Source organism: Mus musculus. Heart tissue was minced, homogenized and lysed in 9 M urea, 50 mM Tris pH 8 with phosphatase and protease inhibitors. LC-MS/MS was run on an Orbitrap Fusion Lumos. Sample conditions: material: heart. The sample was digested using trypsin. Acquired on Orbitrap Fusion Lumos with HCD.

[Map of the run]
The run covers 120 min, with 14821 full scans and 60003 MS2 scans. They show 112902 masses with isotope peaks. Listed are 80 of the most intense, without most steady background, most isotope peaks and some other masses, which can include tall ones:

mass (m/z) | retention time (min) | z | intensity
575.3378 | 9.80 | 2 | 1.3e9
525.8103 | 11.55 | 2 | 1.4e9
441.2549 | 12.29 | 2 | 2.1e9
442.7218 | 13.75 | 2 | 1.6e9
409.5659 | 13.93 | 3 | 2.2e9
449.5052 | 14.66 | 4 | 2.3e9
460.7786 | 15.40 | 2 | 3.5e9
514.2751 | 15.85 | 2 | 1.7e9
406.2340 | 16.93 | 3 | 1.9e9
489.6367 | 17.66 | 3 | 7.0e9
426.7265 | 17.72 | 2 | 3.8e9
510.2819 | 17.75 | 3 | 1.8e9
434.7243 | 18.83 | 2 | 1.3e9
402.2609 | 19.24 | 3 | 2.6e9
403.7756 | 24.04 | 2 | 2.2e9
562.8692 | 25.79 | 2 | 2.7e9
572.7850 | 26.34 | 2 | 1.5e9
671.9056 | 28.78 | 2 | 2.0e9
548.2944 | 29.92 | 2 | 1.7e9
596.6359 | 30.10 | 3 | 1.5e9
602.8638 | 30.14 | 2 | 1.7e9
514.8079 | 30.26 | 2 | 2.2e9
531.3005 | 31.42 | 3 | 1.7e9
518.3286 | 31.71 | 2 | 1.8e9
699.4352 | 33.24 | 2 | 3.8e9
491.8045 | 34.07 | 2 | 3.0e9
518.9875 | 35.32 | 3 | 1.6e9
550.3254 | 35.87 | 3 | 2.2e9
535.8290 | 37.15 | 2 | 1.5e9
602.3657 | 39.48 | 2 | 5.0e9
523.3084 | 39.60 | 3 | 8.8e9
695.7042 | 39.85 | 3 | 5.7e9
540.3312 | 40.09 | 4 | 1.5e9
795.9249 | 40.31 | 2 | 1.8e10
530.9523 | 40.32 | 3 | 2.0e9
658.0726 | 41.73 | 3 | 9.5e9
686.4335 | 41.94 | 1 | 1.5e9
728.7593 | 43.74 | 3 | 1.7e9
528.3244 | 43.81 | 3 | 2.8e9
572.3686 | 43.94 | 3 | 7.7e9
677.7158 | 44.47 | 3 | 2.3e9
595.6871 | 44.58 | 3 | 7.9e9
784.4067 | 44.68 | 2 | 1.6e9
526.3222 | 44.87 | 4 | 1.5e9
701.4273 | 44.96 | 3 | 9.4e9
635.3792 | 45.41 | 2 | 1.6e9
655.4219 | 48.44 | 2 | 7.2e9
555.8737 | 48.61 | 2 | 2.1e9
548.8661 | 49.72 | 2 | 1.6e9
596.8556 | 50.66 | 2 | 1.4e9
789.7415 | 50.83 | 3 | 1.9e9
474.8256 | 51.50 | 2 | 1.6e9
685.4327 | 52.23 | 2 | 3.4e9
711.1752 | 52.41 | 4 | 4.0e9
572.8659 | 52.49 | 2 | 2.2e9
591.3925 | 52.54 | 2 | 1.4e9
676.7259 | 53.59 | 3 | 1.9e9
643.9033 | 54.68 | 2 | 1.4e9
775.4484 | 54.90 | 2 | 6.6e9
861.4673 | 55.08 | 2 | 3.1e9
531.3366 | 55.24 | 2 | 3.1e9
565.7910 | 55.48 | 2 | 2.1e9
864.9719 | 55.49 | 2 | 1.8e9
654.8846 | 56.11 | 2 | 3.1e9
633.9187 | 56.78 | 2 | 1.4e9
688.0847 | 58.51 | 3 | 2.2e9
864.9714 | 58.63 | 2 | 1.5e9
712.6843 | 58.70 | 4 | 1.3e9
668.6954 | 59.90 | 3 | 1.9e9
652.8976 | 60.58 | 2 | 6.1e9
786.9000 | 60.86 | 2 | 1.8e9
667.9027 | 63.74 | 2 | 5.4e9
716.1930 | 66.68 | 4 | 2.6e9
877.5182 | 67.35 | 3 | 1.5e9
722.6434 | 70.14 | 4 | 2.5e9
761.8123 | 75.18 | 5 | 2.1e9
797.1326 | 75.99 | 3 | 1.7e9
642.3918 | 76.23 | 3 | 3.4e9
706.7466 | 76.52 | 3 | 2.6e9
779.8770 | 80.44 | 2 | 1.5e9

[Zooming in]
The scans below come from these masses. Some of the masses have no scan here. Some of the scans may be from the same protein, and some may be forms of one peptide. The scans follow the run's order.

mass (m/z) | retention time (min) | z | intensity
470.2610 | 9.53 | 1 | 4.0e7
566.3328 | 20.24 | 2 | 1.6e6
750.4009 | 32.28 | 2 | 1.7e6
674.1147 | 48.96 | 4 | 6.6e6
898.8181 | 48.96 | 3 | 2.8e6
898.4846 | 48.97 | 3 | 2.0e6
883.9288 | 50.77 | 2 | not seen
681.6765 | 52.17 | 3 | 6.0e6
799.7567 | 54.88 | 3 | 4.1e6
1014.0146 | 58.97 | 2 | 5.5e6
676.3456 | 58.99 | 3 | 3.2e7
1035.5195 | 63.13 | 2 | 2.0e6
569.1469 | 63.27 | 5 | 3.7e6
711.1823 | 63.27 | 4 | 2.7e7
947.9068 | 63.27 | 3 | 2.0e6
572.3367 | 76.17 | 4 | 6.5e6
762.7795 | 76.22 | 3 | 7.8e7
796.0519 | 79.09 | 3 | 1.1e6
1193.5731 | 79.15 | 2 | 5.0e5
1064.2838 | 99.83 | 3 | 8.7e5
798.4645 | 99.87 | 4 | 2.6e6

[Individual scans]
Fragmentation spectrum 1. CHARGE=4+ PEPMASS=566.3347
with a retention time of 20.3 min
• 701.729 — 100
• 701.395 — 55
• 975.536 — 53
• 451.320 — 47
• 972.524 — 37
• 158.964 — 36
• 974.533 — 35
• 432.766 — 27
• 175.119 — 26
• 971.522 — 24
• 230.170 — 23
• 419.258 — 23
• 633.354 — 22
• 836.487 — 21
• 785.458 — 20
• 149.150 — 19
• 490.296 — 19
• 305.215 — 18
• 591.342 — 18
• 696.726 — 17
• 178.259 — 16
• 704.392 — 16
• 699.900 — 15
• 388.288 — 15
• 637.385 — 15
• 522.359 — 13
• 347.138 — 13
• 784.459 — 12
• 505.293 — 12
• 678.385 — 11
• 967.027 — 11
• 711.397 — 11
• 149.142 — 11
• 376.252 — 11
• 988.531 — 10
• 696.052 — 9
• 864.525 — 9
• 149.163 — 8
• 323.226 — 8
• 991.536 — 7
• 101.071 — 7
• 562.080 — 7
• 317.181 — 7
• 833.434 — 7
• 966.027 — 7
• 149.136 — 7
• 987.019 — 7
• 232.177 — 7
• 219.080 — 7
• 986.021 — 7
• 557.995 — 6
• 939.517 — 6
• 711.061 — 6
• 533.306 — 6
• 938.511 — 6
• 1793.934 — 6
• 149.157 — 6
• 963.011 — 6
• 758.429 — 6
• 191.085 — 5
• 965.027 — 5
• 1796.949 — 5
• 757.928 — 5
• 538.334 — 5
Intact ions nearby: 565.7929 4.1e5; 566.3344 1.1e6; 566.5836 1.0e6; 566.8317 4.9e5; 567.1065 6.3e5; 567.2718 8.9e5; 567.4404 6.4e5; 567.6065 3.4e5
Best match: (+304.21)-NATPYK(+304.21)DK(+304.21)QER - 45% / another sequence or form - 55%
From: Delta(14)-sterol reductase LBR (Lbr, Q3U9G9), if the peptide is right
Matched peaks:
101.07,Q immonium
175.12,y(1)
305.22,whole tag
419.26,b(1)
432.77,y(4)++
490.30,b(2)
558.00,y(8)+++
562.08,precursor-NH3++++
591.34,b(3)
699.90,b(7)++
836.49,y(8)++
864.53,y(4)

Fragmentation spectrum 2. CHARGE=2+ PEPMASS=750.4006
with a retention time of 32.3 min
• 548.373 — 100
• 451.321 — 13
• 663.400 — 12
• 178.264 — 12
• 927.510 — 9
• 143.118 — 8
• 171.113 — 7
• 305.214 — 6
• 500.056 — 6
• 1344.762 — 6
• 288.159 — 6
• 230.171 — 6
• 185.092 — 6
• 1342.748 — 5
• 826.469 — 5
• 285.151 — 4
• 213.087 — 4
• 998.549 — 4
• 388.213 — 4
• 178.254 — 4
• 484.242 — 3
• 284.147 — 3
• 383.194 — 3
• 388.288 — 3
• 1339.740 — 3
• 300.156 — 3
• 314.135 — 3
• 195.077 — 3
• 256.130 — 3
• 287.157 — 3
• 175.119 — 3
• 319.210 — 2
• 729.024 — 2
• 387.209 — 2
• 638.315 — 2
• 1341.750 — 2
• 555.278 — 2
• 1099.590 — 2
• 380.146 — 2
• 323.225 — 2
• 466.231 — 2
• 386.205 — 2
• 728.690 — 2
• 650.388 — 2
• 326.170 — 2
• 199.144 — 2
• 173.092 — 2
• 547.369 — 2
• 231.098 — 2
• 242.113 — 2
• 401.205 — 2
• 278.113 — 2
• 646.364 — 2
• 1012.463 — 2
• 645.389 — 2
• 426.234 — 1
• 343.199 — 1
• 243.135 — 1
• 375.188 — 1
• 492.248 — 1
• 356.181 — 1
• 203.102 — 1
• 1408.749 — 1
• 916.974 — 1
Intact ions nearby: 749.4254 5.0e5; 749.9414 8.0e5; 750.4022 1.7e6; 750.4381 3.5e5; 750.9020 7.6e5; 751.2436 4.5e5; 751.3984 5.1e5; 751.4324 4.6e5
Best match: GLETTATYDPK(+304.21) - 99%
From: Peroxisomal acyl-coenzyme A oxidase 1 (Acox1, Q9R0H0)
Matched peaks:
143.12,a(2)
171.11,b(2)
173.09,internal-TA
185.09,internal-DP-CO
203.10,internal-TT
213.09,internal-DP
231.10,internal-ET
243.14,internal-LE
300.16,b(3)
305.21,whole tag
375.19,internal-TTAT
380.15,internal-TYD
383.19,b(4)-H2O
401.21,b(4)
451.32,y(1)
484.24,b(5)-H2O
548.37,y(2)
555.28,b(6)-H2O
645.39,y(3)-H2O
663.40,y(3)
826.47,y(4)
927.51,y(5)
998.55,y(6)
1099.59,y(7)

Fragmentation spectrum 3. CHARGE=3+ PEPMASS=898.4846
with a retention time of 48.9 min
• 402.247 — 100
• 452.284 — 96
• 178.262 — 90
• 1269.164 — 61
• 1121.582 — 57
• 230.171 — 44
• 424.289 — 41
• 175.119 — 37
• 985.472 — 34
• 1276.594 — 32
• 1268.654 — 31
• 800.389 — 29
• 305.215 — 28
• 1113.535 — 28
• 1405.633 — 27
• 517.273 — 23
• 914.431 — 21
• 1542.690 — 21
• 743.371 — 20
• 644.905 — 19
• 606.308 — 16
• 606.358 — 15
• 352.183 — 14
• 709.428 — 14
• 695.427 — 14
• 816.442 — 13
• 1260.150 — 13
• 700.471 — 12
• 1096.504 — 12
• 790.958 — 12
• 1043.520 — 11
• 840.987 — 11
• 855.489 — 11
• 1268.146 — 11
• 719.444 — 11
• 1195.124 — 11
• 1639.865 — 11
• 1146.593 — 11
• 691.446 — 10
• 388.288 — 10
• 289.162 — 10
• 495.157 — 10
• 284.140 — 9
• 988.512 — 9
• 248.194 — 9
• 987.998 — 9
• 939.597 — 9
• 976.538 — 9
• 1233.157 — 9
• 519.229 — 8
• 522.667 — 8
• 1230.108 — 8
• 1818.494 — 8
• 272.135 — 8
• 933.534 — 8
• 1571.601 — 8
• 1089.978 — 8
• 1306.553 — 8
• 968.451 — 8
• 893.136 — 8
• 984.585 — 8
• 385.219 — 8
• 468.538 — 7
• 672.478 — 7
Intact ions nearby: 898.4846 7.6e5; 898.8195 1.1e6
Best match: (+304.21)-FPGIK(+304.21)HEYQANGPEDLNR - 99%
From: Destrin (Dstn, Q9R0P5)
Matched peaks:
175.12,y(1)
272.14,y(2)-NH3
289.16,y(2)
305.22,whole tag
385.22,y(3)-NH3
402.25,y(3)
424.29,a(1)
452.28,b(1)
517.27,y(4)
606.36,b(3)
644.91,b(6)++
691.45,a(4)
700.47,internal-PGIK(+304.21)
709.43,b(7)++
719.44,b(4)
743.37,y(6)
790.96,b(8)++
800.39,y(7)
914.43,y(8)
968.45,y(9)-NH3
985.47,y(9)
988.00,y(14)++
1096.50,y(10)-NH3
1113.54,y(10)
1121.58,y(17)++
1146.59,b(15)++
1276.59,y(11)
1405.63,y(12)
1542.69,y(13)

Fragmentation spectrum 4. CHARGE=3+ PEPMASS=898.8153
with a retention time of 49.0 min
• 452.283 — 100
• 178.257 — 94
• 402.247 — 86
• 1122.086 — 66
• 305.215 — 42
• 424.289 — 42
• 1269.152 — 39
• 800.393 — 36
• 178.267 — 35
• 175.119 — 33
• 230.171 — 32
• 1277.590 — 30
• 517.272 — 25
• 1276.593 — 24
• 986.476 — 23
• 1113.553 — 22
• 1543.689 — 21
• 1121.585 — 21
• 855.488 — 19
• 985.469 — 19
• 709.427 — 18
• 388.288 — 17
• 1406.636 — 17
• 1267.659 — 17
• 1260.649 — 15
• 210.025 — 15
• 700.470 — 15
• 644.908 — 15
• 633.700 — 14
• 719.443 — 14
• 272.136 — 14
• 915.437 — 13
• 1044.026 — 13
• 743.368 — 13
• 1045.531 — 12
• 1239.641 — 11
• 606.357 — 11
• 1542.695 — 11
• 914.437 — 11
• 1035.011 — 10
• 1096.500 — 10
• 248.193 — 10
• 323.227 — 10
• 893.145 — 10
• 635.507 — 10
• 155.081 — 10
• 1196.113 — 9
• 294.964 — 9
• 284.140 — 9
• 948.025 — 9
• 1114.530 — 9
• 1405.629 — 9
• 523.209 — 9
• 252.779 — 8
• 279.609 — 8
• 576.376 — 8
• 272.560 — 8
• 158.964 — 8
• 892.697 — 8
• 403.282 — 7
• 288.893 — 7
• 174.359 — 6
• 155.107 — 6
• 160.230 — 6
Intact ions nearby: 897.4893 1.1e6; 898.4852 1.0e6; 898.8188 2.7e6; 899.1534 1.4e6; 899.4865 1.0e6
Relative to scan 3, this peptide measures about 0.99 Da heavier. Shared peaks include scan 3's b(7)++, y(1), y(3), y(4), y(6), y(7), y(8) and y(9). Moved by the same mass, divided by the ion's charge: scan 3's y(10) to 1114.53, y(11) to 1277.59, y(12) to 1406.64, y(13) to 1543.69, y(17)++ to 1122.09.
Best match: (+304.21)-FPGIK(+304.21)HEYQ(+0.98)ANGPEDLNR - 55% / (+304.21)-FPGIK(+304.21)HEYQANGPEDLNR picked at isotope +1 - 40%
From: Destrin (Dstn, Q9R0P5)
Matched peaks under the best match:
155.08,internal-PG
175.12,y(1)
272.14,y(2)-NH3
305.22,whole tag
402.25,y(3)
424.29,a(1)
452.28,b(1)
517.27,y(4)
576.38,b(5)++
606.36,b(3)
644.91,b(6)++
700.47,internal-PGIK(+304.21)
709.43,b(7)++
719.44,b(4)
743.37,y(6)
800.39,y(7)
855.49,b(9)++
893.15,precursor-NH3+++
914.44,y(8)
948.03,b(11)++
985.47,y(9)
986.48,y(9) isotope
1096.50,y(10)-H2O
1113.55,y(17)-NH3++
1114.53,y(10)
1122.09,y(17)++
1260.65,b(17)++
1277.59,y(11)
1406.64,y(12)
1543.69,y(13)

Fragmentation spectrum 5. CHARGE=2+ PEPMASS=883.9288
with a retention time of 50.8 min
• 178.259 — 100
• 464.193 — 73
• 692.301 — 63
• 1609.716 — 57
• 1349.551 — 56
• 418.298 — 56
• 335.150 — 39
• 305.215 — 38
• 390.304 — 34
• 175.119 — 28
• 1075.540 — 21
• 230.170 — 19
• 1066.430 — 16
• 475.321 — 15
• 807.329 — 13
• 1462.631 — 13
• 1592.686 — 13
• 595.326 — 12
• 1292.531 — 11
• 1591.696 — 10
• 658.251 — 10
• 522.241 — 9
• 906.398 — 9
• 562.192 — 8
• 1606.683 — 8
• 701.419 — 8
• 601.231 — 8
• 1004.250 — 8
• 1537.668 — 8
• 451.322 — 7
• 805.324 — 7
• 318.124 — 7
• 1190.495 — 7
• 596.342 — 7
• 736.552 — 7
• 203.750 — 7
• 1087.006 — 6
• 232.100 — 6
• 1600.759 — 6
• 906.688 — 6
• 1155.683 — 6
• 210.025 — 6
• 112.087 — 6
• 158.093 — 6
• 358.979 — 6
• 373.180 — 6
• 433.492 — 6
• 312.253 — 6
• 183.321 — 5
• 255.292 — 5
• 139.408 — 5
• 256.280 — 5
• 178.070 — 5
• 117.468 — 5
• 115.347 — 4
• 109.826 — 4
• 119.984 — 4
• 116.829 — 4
Best match: (+304.21)-IGPEC(+57.02)VDIDEC(+57.02)R - 90%
From: EGF-containing fibulin-like extracellular matrix protein 2 (Efemp2, Q9WVJ9)
Matched peaks:
112.09,R-NH3 immonium
158.09,y(1)-NH3
175.12,y(1)
305.22,whole tag
318.12,y(2)-NH3
335.15,y(2)
390.30,a(1)
418.30,b(1)
464.19,y(3)
475.32,b(2)
562.19,y(4)-NH3
601.23,internal-PEC(+57.02)VD
692.30,y(5)
701.42,b(4)
807.33,y(6)
906.40,y(7)
1066.43,y(8)
1075.54,b(7)
1292.53,y(10)
1349.55,y(11)

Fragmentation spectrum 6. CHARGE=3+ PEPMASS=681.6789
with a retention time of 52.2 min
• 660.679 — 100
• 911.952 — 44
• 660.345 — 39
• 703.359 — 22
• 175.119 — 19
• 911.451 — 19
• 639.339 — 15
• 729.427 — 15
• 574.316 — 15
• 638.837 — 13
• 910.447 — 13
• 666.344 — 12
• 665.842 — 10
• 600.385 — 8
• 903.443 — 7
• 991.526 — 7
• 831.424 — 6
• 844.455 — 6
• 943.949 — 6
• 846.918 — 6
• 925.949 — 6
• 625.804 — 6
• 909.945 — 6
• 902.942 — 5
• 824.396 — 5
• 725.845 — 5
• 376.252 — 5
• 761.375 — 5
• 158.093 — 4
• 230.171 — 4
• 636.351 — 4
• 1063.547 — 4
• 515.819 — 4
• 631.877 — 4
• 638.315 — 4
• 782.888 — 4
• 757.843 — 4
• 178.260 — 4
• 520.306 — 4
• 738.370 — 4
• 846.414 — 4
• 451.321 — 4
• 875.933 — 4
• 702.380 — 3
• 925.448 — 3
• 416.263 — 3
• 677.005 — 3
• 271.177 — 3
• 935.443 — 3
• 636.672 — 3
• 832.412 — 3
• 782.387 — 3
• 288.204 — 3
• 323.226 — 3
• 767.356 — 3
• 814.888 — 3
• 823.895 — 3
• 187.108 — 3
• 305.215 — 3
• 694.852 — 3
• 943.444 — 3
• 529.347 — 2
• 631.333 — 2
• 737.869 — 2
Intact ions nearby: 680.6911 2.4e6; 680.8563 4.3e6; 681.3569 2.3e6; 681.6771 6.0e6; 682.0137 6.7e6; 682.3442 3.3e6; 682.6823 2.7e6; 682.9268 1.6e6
Best match: (+304.21)-AM(+15.99)DEERFDEAIQLR - 99%
From: ATP-dependent 6-phosphofructokinase, liver type (Pfkl, P12382)
Matched peaks:
158.09,y(1)-NH3
175.12,y(1)
271.18,y(2)-NH3
288.20,y(2)
305.22,whole tag
376.25,b(1)
416.26,y(3)
529.35,y(4)
574.32,y(9)++
600.39,y(5)
638.32,b(3)
638.84,y(10)++
639.34,y(10)++ isotope
660.35,precursor-CH4SO+++
694.85,y(11)-NH3++
703.36,y(11)++
729.43,y(6)
757.84,b(10)++
767.36,b(4)
844.46,y(7)
925.95,b(13)-H2O++
991.53,y(8)

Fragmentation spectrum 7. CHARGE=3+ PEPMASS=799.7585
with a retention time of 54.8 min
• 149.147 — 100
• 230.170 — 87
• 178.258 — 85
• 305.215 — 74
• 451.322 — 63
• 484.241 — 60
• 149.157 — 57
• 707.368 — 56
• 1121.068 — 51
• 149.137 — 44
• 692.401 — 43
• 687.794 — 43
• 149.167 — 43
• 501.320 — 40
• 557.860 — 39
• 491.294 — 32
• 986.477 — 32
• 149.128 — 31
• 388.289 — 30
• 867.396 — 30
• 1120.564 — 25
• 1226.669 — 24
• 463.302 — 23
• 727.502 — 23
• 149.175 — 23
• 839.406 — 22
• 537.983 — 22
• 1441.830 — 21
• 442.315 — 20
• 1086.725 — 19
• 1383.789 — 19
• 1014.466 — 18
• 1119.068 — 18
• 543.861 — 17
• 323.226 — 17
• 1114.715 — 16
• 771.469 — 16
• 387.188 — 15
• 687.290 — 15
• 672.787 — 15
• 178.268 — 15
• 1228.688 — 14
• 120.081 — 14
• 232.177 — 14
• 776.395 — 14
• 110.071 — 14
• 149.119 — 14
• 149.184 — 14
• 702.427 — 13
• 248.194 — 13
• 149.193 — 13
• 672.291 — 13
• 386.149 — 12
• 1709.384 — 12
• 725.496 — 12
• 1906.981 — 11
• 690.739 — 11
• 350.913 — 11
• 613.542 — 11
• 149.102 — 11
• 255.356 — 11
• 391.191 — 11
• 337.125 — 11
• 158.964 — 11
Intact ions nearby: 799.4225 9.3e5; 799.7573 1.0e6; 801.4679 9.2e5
Best match: (+304.21)-WTDC(+57.02)FPC(+57.02)QDK(+304.21)K(+304.21) - 99%
From: Complement component C8 alpha chain (C8a, Q8K182)
Matched peaks:
120.08,F immonium
305.22,whole tag
442.32,y(2)++
451.32,y(1)
463.30,a(1)
491.29,b(1)
692.40,y(6)++
707.37,b(3)
839.41,a(4)
867.40,b(4)
986.48,a(5)
1014.47,b(5)
1383.79,y(6)
1906.98,y(10)

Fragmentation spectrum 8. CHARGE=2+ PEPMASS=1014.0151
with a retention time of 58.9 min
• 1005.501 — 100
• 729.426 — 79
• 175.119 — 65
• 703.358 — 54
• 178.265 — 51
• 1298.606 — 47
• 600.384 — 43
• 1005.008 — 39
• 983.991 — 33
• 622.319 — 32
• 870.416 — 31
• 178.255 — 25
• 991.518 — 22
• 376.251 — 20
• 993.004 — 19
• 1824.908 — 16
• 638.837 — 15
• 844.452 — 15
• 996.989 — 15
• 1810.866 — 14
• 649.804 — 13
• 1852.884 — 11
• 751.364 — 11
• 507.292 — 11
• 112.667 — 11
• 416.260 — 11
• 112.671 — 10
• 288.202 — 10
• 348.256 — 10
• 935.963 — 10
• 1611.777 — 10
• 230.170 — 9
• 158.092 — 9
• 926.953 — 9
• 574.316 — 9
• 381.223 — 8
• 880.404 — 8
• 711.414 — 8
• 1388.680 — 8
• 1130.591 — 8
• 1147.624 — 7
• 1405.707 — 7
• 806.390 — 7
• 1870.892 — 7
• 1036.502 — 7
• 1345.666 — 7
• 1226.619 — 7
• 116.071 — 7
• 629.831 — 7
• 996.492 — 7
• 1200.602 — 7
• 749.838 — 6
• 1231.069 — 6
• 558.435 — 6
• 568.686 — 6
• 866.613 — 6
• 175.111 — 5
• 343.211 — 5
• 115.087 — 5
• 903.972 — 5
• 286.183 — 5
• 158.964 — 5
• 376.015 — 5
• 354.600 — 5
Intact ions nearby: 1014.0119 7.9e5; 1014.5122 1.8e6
Compared with scan 6, the neutral mass is about 16.00 Da lighter. Recurring here: that scan's y(3), y(5), y(6), y(7), y(8), y(9)++, y(10)++ and y(11)++. Shifted by that mass, divided by the ion's charge: scan 6's b(3) to 622.32, b(4) to 751.36, b(10)++ to 749.84.
Best match: (+304.21)-AMDEERFDEAIQLR - 99%
From: ATP-dependent 6-phosphofructokinase, liver type (Pfkl, P12382)
Matched peaks:
158.09,y(1)-NH3
175.12,y(1)
288.20,y(2)
348.26,a(1)
376.25,b(1)
416.26,y(3)
507.29,b(2)
574.32,y(9)++
600.38,y(5)
622.32,b(3)
629.83,y(10)-H2O++
638.84,y(10)++
649.80,b(8)++
703.36,y(11)++
711.41,y(6)-H2O
729.43,y(6)
749.84,b(10)++
751.36,b(4)
806.39,b(11)++
844.45,y(7)
870.42,b(12)++
880.40,b(5)
926.95,b(13)++
991.52,y(8)
1005.01,precursor-H2O++
1005.50,precursor-NH3++
1036.50,b(6)
1130.59,y(9)-NH3
1147.62,y(9)
1298.61,b(8)
1388.68,y(11)-NH3
1405.71,y(11)
1611.78,b(11)
1824.91,a(13)
1852.88,b(13)

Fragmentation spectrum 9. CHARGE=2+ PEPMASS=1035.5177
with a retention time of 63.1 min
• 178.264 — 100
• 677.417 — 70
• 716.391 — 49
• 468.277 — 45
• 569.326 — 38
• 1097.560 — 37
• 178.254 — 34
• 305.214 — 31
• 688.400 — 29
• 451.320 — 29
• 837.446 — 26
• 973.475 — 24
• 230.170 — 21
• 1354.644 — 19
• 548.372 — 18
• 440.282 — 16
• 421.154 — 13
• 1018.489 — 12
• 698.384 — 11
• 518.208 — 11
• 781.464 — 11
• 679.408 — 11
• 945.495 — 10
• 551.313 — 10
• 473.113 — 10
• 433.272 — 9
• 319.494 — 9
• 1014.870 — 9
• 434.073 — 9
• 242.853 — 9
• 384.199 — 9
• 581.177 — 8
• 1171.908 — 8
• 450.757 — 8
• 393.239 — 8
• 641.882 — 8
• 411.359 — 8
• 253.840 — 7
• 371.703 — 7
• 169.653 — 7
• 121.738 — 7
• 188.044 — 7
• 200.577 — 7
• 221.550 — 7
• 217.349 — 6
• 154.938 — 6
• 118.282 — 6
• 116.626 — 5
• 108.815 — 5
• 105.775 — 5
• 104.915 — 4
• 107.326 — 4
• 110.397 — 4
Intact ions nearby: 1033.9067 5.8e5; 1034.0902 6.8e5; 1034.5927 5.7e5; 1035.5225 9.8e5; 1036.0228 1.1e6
Best match: (+304.21)-YTFPC(+57.02)PYC(+57.02)PEK(+304.21) - 99%
From: E3 ubiquitin-protein ligase RNF114 (Rnf114, Q9ET26)
Matched peaks:
305.21,whole tag
421.15,internal-C(+57.02)PY
440.28,a(1)
451.32,y(1)
468.28,b(1)
518.21,internal-PC(+57.02)PY
551.31,b(2)-H2O
569.33,b(2)
677.42,y(3)
688.40,a(3)
698.38,b(3)-H2O
716.39,b(3)
837.45,y(4)
973.48,b(5)
1097.56,y(6)
1354.64,y(8)

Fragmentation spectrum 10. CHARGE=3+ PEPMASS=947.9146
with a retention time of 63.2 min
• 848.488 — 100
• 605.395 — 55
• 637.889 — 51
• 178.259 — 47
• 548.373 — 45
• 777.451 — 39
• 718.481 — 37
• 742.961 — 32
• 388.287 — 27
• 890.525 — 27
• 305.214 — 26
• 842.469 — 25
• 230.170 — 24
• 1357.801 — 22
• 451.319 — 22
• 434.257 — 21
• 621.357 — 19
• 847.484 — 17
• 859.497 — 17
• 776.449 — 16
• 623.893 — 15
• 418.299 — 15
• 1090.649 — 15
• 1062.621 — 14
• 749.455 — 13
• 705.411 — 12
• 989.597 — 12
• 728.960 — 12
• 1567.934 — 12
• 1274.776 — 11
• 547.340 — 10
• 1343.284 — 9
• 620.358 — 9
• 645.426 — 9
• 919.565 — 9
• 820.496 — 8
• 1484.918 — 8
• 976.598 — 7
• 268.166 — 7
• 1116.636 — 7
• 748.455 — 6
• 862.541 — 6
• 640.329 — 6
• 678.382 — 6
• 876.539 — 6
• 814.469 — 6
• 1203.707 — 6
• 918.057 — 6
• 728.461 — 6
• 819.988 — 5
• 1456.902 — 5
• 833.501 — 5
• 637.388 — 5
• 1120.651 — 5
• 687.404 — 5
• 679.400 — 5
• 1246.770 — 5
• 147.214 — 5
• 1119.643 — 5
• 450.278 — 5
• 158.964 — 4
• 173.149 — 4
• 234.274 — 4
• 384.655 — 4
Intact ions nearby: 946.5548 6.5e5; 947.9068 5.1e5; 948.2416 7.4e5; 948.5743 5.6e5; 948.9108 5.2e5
Best match: (+304.21)-EIGTHK(+304.21)PLPGITVGDIGPK(+304.21) - 90%
From: Peroxisomal acyl-coenzyme A oxidase 1 (Acox1, Q9R0H0)
Matched peaks:
268.17,internal-LPG
305.21,whole tag
434.26,b(1)
451.32,y(1)
547.34,b(2)
548.37,y(2)
605.40,y(3)
637.89,b(6)++
679.40,y(11)++
687.40,b(4)-H2O
705.41,b(4)
718.48,y(4)
742.96,b(8)++
814.47,a(5)
819.99,b(10)++
820.50,b(10)++ isotope
833.50,y(5)
842.47,b(5)
876.54,b(11)++
890.53,y(6)
918.06,b(12)-H2O++
976.60,b(13)++
989.60,y(7)
1062.62,b(15)++
1090.65,y(8)
1246.77,a(6)
1274.78,b(6)
1357.80,y(11)
1484.92,b(8)
1567.93,y(13)

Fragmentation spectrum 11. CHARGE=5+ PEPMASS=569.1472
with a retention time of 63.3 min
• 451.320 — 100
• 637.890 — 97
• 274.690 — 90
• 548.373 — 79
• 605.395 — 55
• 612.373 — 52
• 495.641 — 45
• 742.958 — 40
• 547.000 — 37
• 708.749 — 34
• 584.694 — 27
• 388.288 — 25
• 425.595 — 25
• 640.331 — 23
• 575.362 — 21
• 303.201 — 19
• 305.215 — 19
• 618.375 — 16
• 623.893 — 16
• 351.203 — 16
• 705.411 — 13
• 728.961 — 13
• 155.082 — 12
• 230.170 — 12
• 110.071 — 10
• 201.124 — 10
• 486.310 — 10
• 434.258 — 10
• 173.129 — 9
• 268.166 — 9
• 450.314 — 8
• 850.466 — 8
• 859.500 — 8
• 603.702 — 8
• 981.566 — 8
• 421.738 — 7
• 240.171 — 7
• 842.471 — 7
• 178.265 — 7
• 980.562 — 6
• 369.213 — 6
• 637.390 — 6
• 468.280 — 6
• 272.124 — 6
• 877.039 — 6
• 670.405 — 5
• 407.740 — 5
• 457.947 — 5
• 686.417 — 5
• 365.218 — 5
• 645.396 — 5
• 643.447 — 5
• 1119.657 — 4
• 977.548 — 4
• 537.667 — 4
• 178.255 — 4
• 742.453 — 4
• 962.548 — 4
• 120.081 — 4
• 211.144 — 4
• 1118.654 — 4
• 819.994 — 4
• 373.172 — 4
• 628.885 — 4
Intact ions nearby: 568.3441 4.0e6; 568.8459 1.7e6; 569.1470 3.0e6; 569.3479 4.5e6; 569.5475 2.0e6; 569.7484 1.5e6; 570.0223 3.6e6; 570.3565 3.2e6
Same neutral mass as scan 10, in a different charge state and at about the same time. Shared peaks include that scan's b(4), b(5), b(6)++, b(8)++, b(10)++, y(1), y(2) and y(3).
Best match: (+304.21)-EIGTHK(+304.21)PLPGITVGDIGPK(+304.21) - 99%
From: Peroxisomal acyl-coenzyme A oxidase 1 (Acox1, Q9R0H0)
Matched peaks:
110.07,H immonium
155.08,internal-PG
173.13,internal-TV-CO
201.12,internal-TV
211.14,internal-PL
268.17,internal-LPG
272.12,internal-VGD
274.69,y(2)++
303.20,y(3)++
305.22,whole tag
365.22,internal-PLPG
369.21,internal-PGIT
373.17,internal-TVGD
421.74,b(5)++
425.60,b(6)+++
434.26,b(1)
451.32,y(1)
457.95,b(7)+++
468.28,internal-PGITV
495.64,b(8)+++
547.00,b(10)+++
548.37,y(2)
584.69,b(11)+++
605.40,y(3)
618.38,b(12)+++
628.89,b(6)-H2O++
637.89,b(6)++
643.45,internal-K(+304.21)PL
670.41,b(14)+++
686.42,b(7)++
705.41,b(4)
708.75,b(15)+++
742.96,b(8)++
819.99,b(10)++
842.47,b(5)

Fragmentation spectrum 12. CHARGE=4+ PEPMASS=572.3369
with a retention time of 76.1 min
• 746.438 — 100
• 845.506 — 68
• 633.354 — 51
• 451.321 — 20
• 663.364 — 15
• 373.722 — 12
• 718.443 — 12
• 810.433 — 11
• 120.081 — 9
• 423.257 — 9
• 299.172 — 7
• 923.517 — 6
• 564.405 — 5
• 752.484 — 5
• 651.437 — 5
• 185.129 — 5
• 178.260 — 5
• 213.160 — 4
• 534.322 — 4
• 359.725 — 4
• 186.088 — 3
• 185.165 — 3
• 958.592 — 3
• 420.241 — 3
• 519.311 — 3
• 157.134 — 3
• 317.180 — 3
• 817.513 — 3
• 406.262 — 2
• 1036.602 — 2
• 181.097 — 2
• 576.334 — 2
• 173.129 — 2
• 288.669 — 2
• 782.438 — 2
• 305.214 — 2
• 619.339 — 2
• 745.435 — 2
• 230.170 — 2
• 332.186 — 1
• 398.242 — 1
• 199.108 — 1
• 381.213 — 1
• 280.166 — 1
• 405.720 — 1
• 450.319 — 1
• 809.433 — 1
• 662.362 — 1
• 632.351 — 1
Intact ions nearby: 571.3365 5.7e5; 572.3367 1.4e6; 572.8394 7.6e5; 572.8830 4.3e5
Best match: (+304.21)-TQEFILNSPTVTSIK(+304.21) - 99%
From: Peroxisomal acyl-coenzyme A oxidase 1 (Acox1, Q9R0H0)
Matched peaks:
120.08,F immonium
305.21,whole tag
406.26,b(1)
451.32,y(1)
534.32,b(2)
564.41,y(2)
651.44,y(3)
663.36,b(3)
752.48,y(4)
782.44,a(4)
810.43,b(4)
923.52,b(5)
1036.60,b(6)

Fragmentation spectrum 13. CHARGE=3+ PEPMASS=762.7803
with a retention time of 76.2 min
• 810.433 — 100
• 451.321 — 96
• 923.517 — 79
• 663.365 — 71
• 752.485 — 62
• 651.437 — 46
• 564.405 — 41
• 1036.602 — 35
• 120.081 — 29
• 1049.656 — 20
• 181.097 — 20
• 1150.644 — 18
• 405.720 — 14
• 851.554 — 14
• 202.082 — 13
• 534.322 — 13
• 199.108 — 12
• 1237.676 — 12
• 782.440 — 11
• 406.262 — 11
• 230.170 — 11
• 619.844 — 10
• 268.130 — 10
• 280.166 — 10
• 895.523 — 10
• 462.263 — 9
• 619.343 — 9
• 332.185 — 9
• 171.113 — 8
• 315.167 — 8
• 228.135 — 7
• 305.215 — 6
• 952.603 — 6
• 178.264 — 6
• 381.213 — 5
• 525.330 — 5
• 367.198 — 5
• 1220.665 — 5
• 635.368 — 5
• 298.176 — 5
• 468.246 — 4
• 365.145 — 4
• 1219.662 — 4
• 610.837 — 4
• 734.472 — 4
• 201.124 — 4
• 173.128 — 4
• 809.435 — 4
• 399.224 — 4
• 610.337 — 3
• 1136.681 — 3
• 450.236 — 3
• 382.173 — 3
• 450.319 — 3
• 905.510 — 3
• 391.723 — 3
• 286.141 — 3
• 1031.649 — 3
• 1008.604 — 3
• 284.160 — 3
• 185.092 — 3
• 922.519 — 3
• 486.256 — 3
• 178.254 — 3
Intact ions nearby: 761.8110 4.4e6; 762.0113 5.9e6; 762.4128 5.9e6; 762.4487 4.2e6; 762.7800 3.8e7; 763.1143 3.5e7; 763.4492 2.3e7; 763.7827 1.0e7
Same neutral mass as scan 12, at another charge and at about the same time. The peaks in common include that scan's b(3), b(4), b(5), b(6), y(1), y(2), y(3) and y(4).
Best match: (+304.21)-TQEFILNSPTVTSIK(+304.21) - 99%
From: Peroxisomal acyl-coenzyme A oxidase 1 (Acox1, Q9R0H0)
Matched peaks:
120.08,F immonium
171.11,internal-PT-CO
173.13,internal-TV-CO
181.10,internal-PT-H2O
185.09,internal-SP
199.11,internal-PT
201.12,internal-TV
202.08,internal-NS
228.14,internal-LN
268.13,internal-SPT-H2O
280.17,internal-PTV-H2O
286.14,internal-SPT
298.18,internal-PTV
305.22,whole tag
315.17,internal-LNS
399.22,internal-PTVT
406.26,b(1)
451.32,y(1)
486.26,internal-PTVTS
525.33,y(7)++
534.32,b(2)
564.41,y(2)
635.37,a(3)
651.44,y(3)
663.37,b(3)
734.47,y(4)-H2O
752.49,y(4)
782.44,a(4)
810.43,b(4)
851.55,y(5)
895.52,a(5)
905.51,b(5)-H2O
923.52,b(5)
952.60,y(6)
1008.60,a(6)
1031.65,y(7)-H2O
1036.60,b(6)
1049.66,y(7)
1136.68,y(8)
1150.64,b(7)
1219.66,b(8)-H2O
1220.67,b(8)-H2O isotope
1237.68,b(8)

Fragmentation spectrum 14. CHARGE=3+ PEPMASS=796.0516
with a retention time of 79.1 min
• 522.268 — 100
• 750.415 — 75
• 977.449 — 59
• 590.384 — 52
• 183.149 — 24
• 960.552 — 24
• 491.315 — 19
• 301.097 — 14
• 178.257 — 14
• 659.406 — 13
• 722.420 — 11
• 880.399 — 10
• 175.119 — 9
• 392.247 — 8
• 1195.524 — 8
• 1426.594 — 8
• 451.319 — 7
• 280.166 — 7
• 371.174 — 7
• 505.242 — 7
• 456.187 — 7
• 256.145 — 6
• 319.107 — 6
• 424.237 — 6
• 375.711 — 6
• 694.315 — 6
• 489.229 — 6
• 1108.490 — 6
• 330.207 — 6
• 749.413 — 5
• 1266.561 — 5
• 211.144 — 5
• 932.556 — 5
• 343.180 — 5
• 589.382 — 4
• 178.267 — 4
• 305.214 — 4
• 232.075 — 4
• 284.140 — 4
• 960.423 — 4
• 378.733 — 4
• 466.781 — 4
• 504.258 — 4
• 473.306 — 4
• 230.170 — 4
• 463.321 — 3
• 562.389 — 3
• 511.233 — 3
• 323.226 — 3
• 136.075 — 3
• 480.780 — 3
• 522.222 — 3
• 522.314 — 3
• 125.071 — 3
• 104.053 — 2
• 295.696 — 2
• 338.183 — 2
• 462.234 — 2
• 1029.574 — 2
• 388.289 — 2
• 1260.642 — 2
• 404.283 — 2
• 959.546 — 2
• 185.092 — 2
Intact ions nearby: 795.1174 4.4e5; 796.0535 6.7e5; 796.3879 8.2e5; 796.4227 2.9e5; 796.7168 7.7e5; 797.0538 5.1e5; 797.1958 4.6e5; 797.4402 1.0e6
Best match: (+304.21)-SVVC(+57.02)PIC(+57.02)ASMPWGDPSYR - 99%
From: E3 ubiquitin-protein ligase RNF114 (Rnf114, Q9ET26)
Matched peaks:
104.05,M immonium
136.08,Y immonium
175.12,y(1)
183.15,internal-PI-CO
185.09,internal-PS
211.14,internal-PI
232.08,internal-C(+57.02)A
256.15,internal-PW-CO
284.14,internal-PW
301.10,internal-C(+57.02)AS-H2O
305.21,whole tag
319.11,internal-C(+57.02)AS
338.18,y(2)
371.17,internal-C(+57.02)PI
392.25,b(1)
456.19,internal-PWGD
463.32,a(2)
473.31,b(2)-H2O
489.23,y(8)++
491.32,b(2)
504.26,y(4)-H2O
505.24,y(4)-NH3
522.27,y(4)
562.39,a(3)
590.38,b(3)
694.32,y(6)
722.42,a(4)
750.42,b(4)
880.40,y(7)
932.56,a(6)
960.42,y(8)-NH3
960.55,b(6)
977.45,y(8)
1108.49,y(9)
1195.52,y(10)
1260.64,b(9)-H2O
1266.56,y(11)
1426.59,y(12)

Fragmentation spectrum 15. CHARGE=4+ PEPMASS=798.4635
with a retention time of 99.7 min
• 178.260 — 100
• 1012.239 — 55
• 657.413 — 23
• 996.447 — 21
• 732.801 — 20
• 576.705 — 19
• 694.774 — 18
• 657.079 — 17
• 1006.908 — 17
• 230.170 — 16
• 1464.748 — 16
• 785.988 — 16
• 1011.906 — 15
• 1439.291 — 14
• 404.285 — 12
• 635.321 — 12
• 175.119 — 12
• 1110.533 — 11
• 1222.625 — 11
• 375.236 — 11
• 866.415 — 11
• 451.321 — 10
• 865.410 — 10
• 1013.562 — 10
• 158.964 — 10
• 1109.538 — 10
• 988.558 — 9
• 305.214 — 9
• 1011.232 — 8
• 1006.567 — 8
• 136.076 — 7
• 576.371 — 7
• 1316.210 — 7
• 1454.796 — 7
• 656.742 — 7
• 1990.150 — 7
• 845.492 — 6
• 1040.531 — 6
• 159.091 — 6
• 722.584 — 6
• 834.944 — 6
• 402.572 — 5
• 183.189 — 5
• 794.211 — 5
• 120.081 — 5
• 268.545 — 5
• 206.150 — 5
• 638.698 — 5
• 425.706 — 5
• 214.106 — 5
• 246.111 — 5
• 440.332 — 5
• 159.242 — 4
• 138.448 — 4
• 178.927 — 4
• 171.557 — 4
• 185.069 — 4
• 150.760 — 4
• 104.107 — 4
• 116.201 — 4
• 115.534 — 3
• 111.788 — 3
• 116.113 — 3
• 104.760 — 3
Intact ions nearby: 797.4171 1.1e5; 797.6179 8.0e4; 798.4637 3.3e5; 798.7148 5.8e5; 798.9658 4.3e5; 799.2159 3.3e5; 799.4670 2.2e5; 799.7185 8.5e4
Best match: (+304.21)-VTIK(+304.21)K(+304.21)EDLELIMTEMEISR - 99%
From: Huntingtin-interacting protein K (Hypk, Q9CR41)
Matched peaks:
175.12,y(1)
305.21,whole tag
375.24,y(3)
404.29,b(1)
576.37,b(7)+++
635.32,y(5)
657.08,b(9)+++
657.41,b(9)+++ isotope
694.77,b(10)+++
794.21,precursor-NH3++++
865.41,y(7)
866.42,y(7) isotope
996.45,y(8)
1109.54,y(9)
1110.53,y(9) isotope
1222.63,y(10)
1464.75,y(12)

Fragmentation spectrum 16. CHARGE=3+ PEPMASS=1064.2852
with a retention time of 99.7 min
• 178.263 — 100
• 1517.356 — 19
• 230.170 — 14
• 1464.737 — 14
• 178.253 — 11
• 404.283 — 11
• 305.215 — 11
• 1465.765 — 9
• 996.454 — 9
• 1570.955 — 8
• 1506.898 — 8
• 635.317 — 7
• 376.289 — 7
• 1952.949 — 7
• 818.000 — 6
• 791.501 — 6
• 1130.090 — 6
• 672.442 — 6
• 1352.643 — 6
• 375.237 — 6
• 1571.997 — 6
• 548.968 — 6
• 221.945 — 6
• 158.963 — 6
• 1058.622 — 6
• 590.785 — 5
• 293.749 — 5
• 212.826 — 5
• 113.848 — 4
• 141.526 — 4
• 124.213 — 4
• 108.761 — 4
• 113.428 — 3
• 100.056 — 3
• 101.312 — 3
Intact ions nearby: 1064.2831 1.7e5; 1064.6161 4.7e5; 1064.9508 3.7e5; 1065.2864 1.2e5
The same neutral mass as scan 15, at another charge and at about the same time. The peaks in common include that scan's b(1), y(3), y(5), y(8) and y(12).
Best match: (+304.21)-VTIK(+304.21)K(+304.21)EDLELIMTEMEISR - 90%
From: Huntingtin-interacting protein K (Hypk, Q9CR41)
Matched peaks:
305.22,whole tag
375.24,y(3)
376.29,a(1)
404.28,b(1)
635.32,y(5)
996.45,y(8)
1058.62,precursor-NH3+++
1464.74,y(12)

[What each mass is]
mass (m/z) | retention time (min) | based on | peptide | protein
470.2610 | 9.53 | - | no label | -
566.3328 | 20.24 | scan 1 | (+304.21)-NATPYK(+304.21)DK(+304.21)QER (only a guess) | Lbr, if the peptide is right
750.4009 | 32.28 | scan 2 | GLETTATYDPK(+304.21) | Acox1
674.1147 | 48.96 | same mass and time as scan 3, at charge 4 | (+304.21)-FPGIK(+304.21)HEYQANGPEDLNR | Dstn
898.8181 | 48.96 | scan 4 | (+304.21)-FPGIK(+304.21)HEYQ(+0.98)ANGPEDLNR (uncertain) | Dstn
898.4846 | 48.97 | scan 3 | (+304.21)-FPGIK(+304.21)HEYQANGPEDLNR | Dstn
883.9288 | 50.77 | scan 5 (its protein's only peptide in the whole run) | (+304.21)-IGPEC(+57.02)VDIDEC(+57.02)R | Efemp2 (rests on one peptide)
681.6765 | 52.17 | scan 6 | (+304.21)-AM(+15.99)DEERFDEAIQLR | Pfkl
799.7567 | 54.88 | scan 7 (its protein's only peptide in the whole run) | (+304.21)-WTDC(+57.02)FPC(+57.02)QDK(+304.21)K(+304.21) | C8a (rests on one peptide)
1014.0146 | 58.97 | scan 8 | (+304.21)-AMDEERFDEAIQLR | Pfkl
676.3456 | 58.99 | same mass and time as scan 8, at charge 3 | (+304.21)-AMDEERFDEAIQLR | Pfkl
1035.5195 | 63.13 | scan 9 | (+304.21)-YTFPC(+57.02)PYC(+57.02)PEK(+304.21) | Rnf114
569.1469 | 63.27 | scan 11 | (+304.21)-EIGTHK(+304.21)PLPGITVGDIGPK(+304.21) | Acox1
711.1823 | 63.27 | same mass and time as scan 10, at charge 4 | (+304.21)-EIGTHK(+304.21)PLPGITVGDIGPK(+304.21) | Acox1
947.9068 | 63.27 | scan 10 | (+304.21)-EIGTHK(+304.21)PLPGITVGDIGPK(+304.21) | Acox1
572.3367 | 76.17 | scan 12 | (+304.21)-TQEFILNSPTVTSIK(+304.21) | Acox1
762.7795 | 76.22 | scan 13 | (+304.21)-TQEFILNSPTVTSIK(+304.21) | Acox1
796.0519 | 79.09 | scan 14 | (+304.21)-SVVC(+57.02)PIC(+57.02)ASMPWGDPSYR | Rnf114
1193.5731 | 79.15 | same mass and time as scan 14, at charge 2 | (+304.21)-SVVC(+57.02)PIC(+57.02)ASMPWGDPSYR | Rnf114
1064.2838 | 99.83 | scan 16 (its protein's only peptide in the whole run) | (+304.21)-VTIK(+304.21)K(+304.21)EDLELIMTEMEISR | Hypk (rests on one peptide)
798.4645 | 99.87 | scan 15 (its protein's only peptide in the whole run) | (+304.21)-VTIK(+304.21)K(+304.21)EDLELIMTEMEISR | Hypk (rests on one peptide)

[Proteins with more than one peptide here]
- Scans 2, 10, 11, 12 and 13: 3 peptides of Peroxisomal acyl-coenzyme A oxidase 1 (Acox1, Q9R0H0). These scans cover residues 149-174 and 211-229 of its 661 residues.
- Scans 9 and 14: 2 peptides of E3 ubiquitin-protein ligase RNF114 (Rnf114, Q9ET26). These scans cover residues 140-150 and 171-188 of its 229 residues.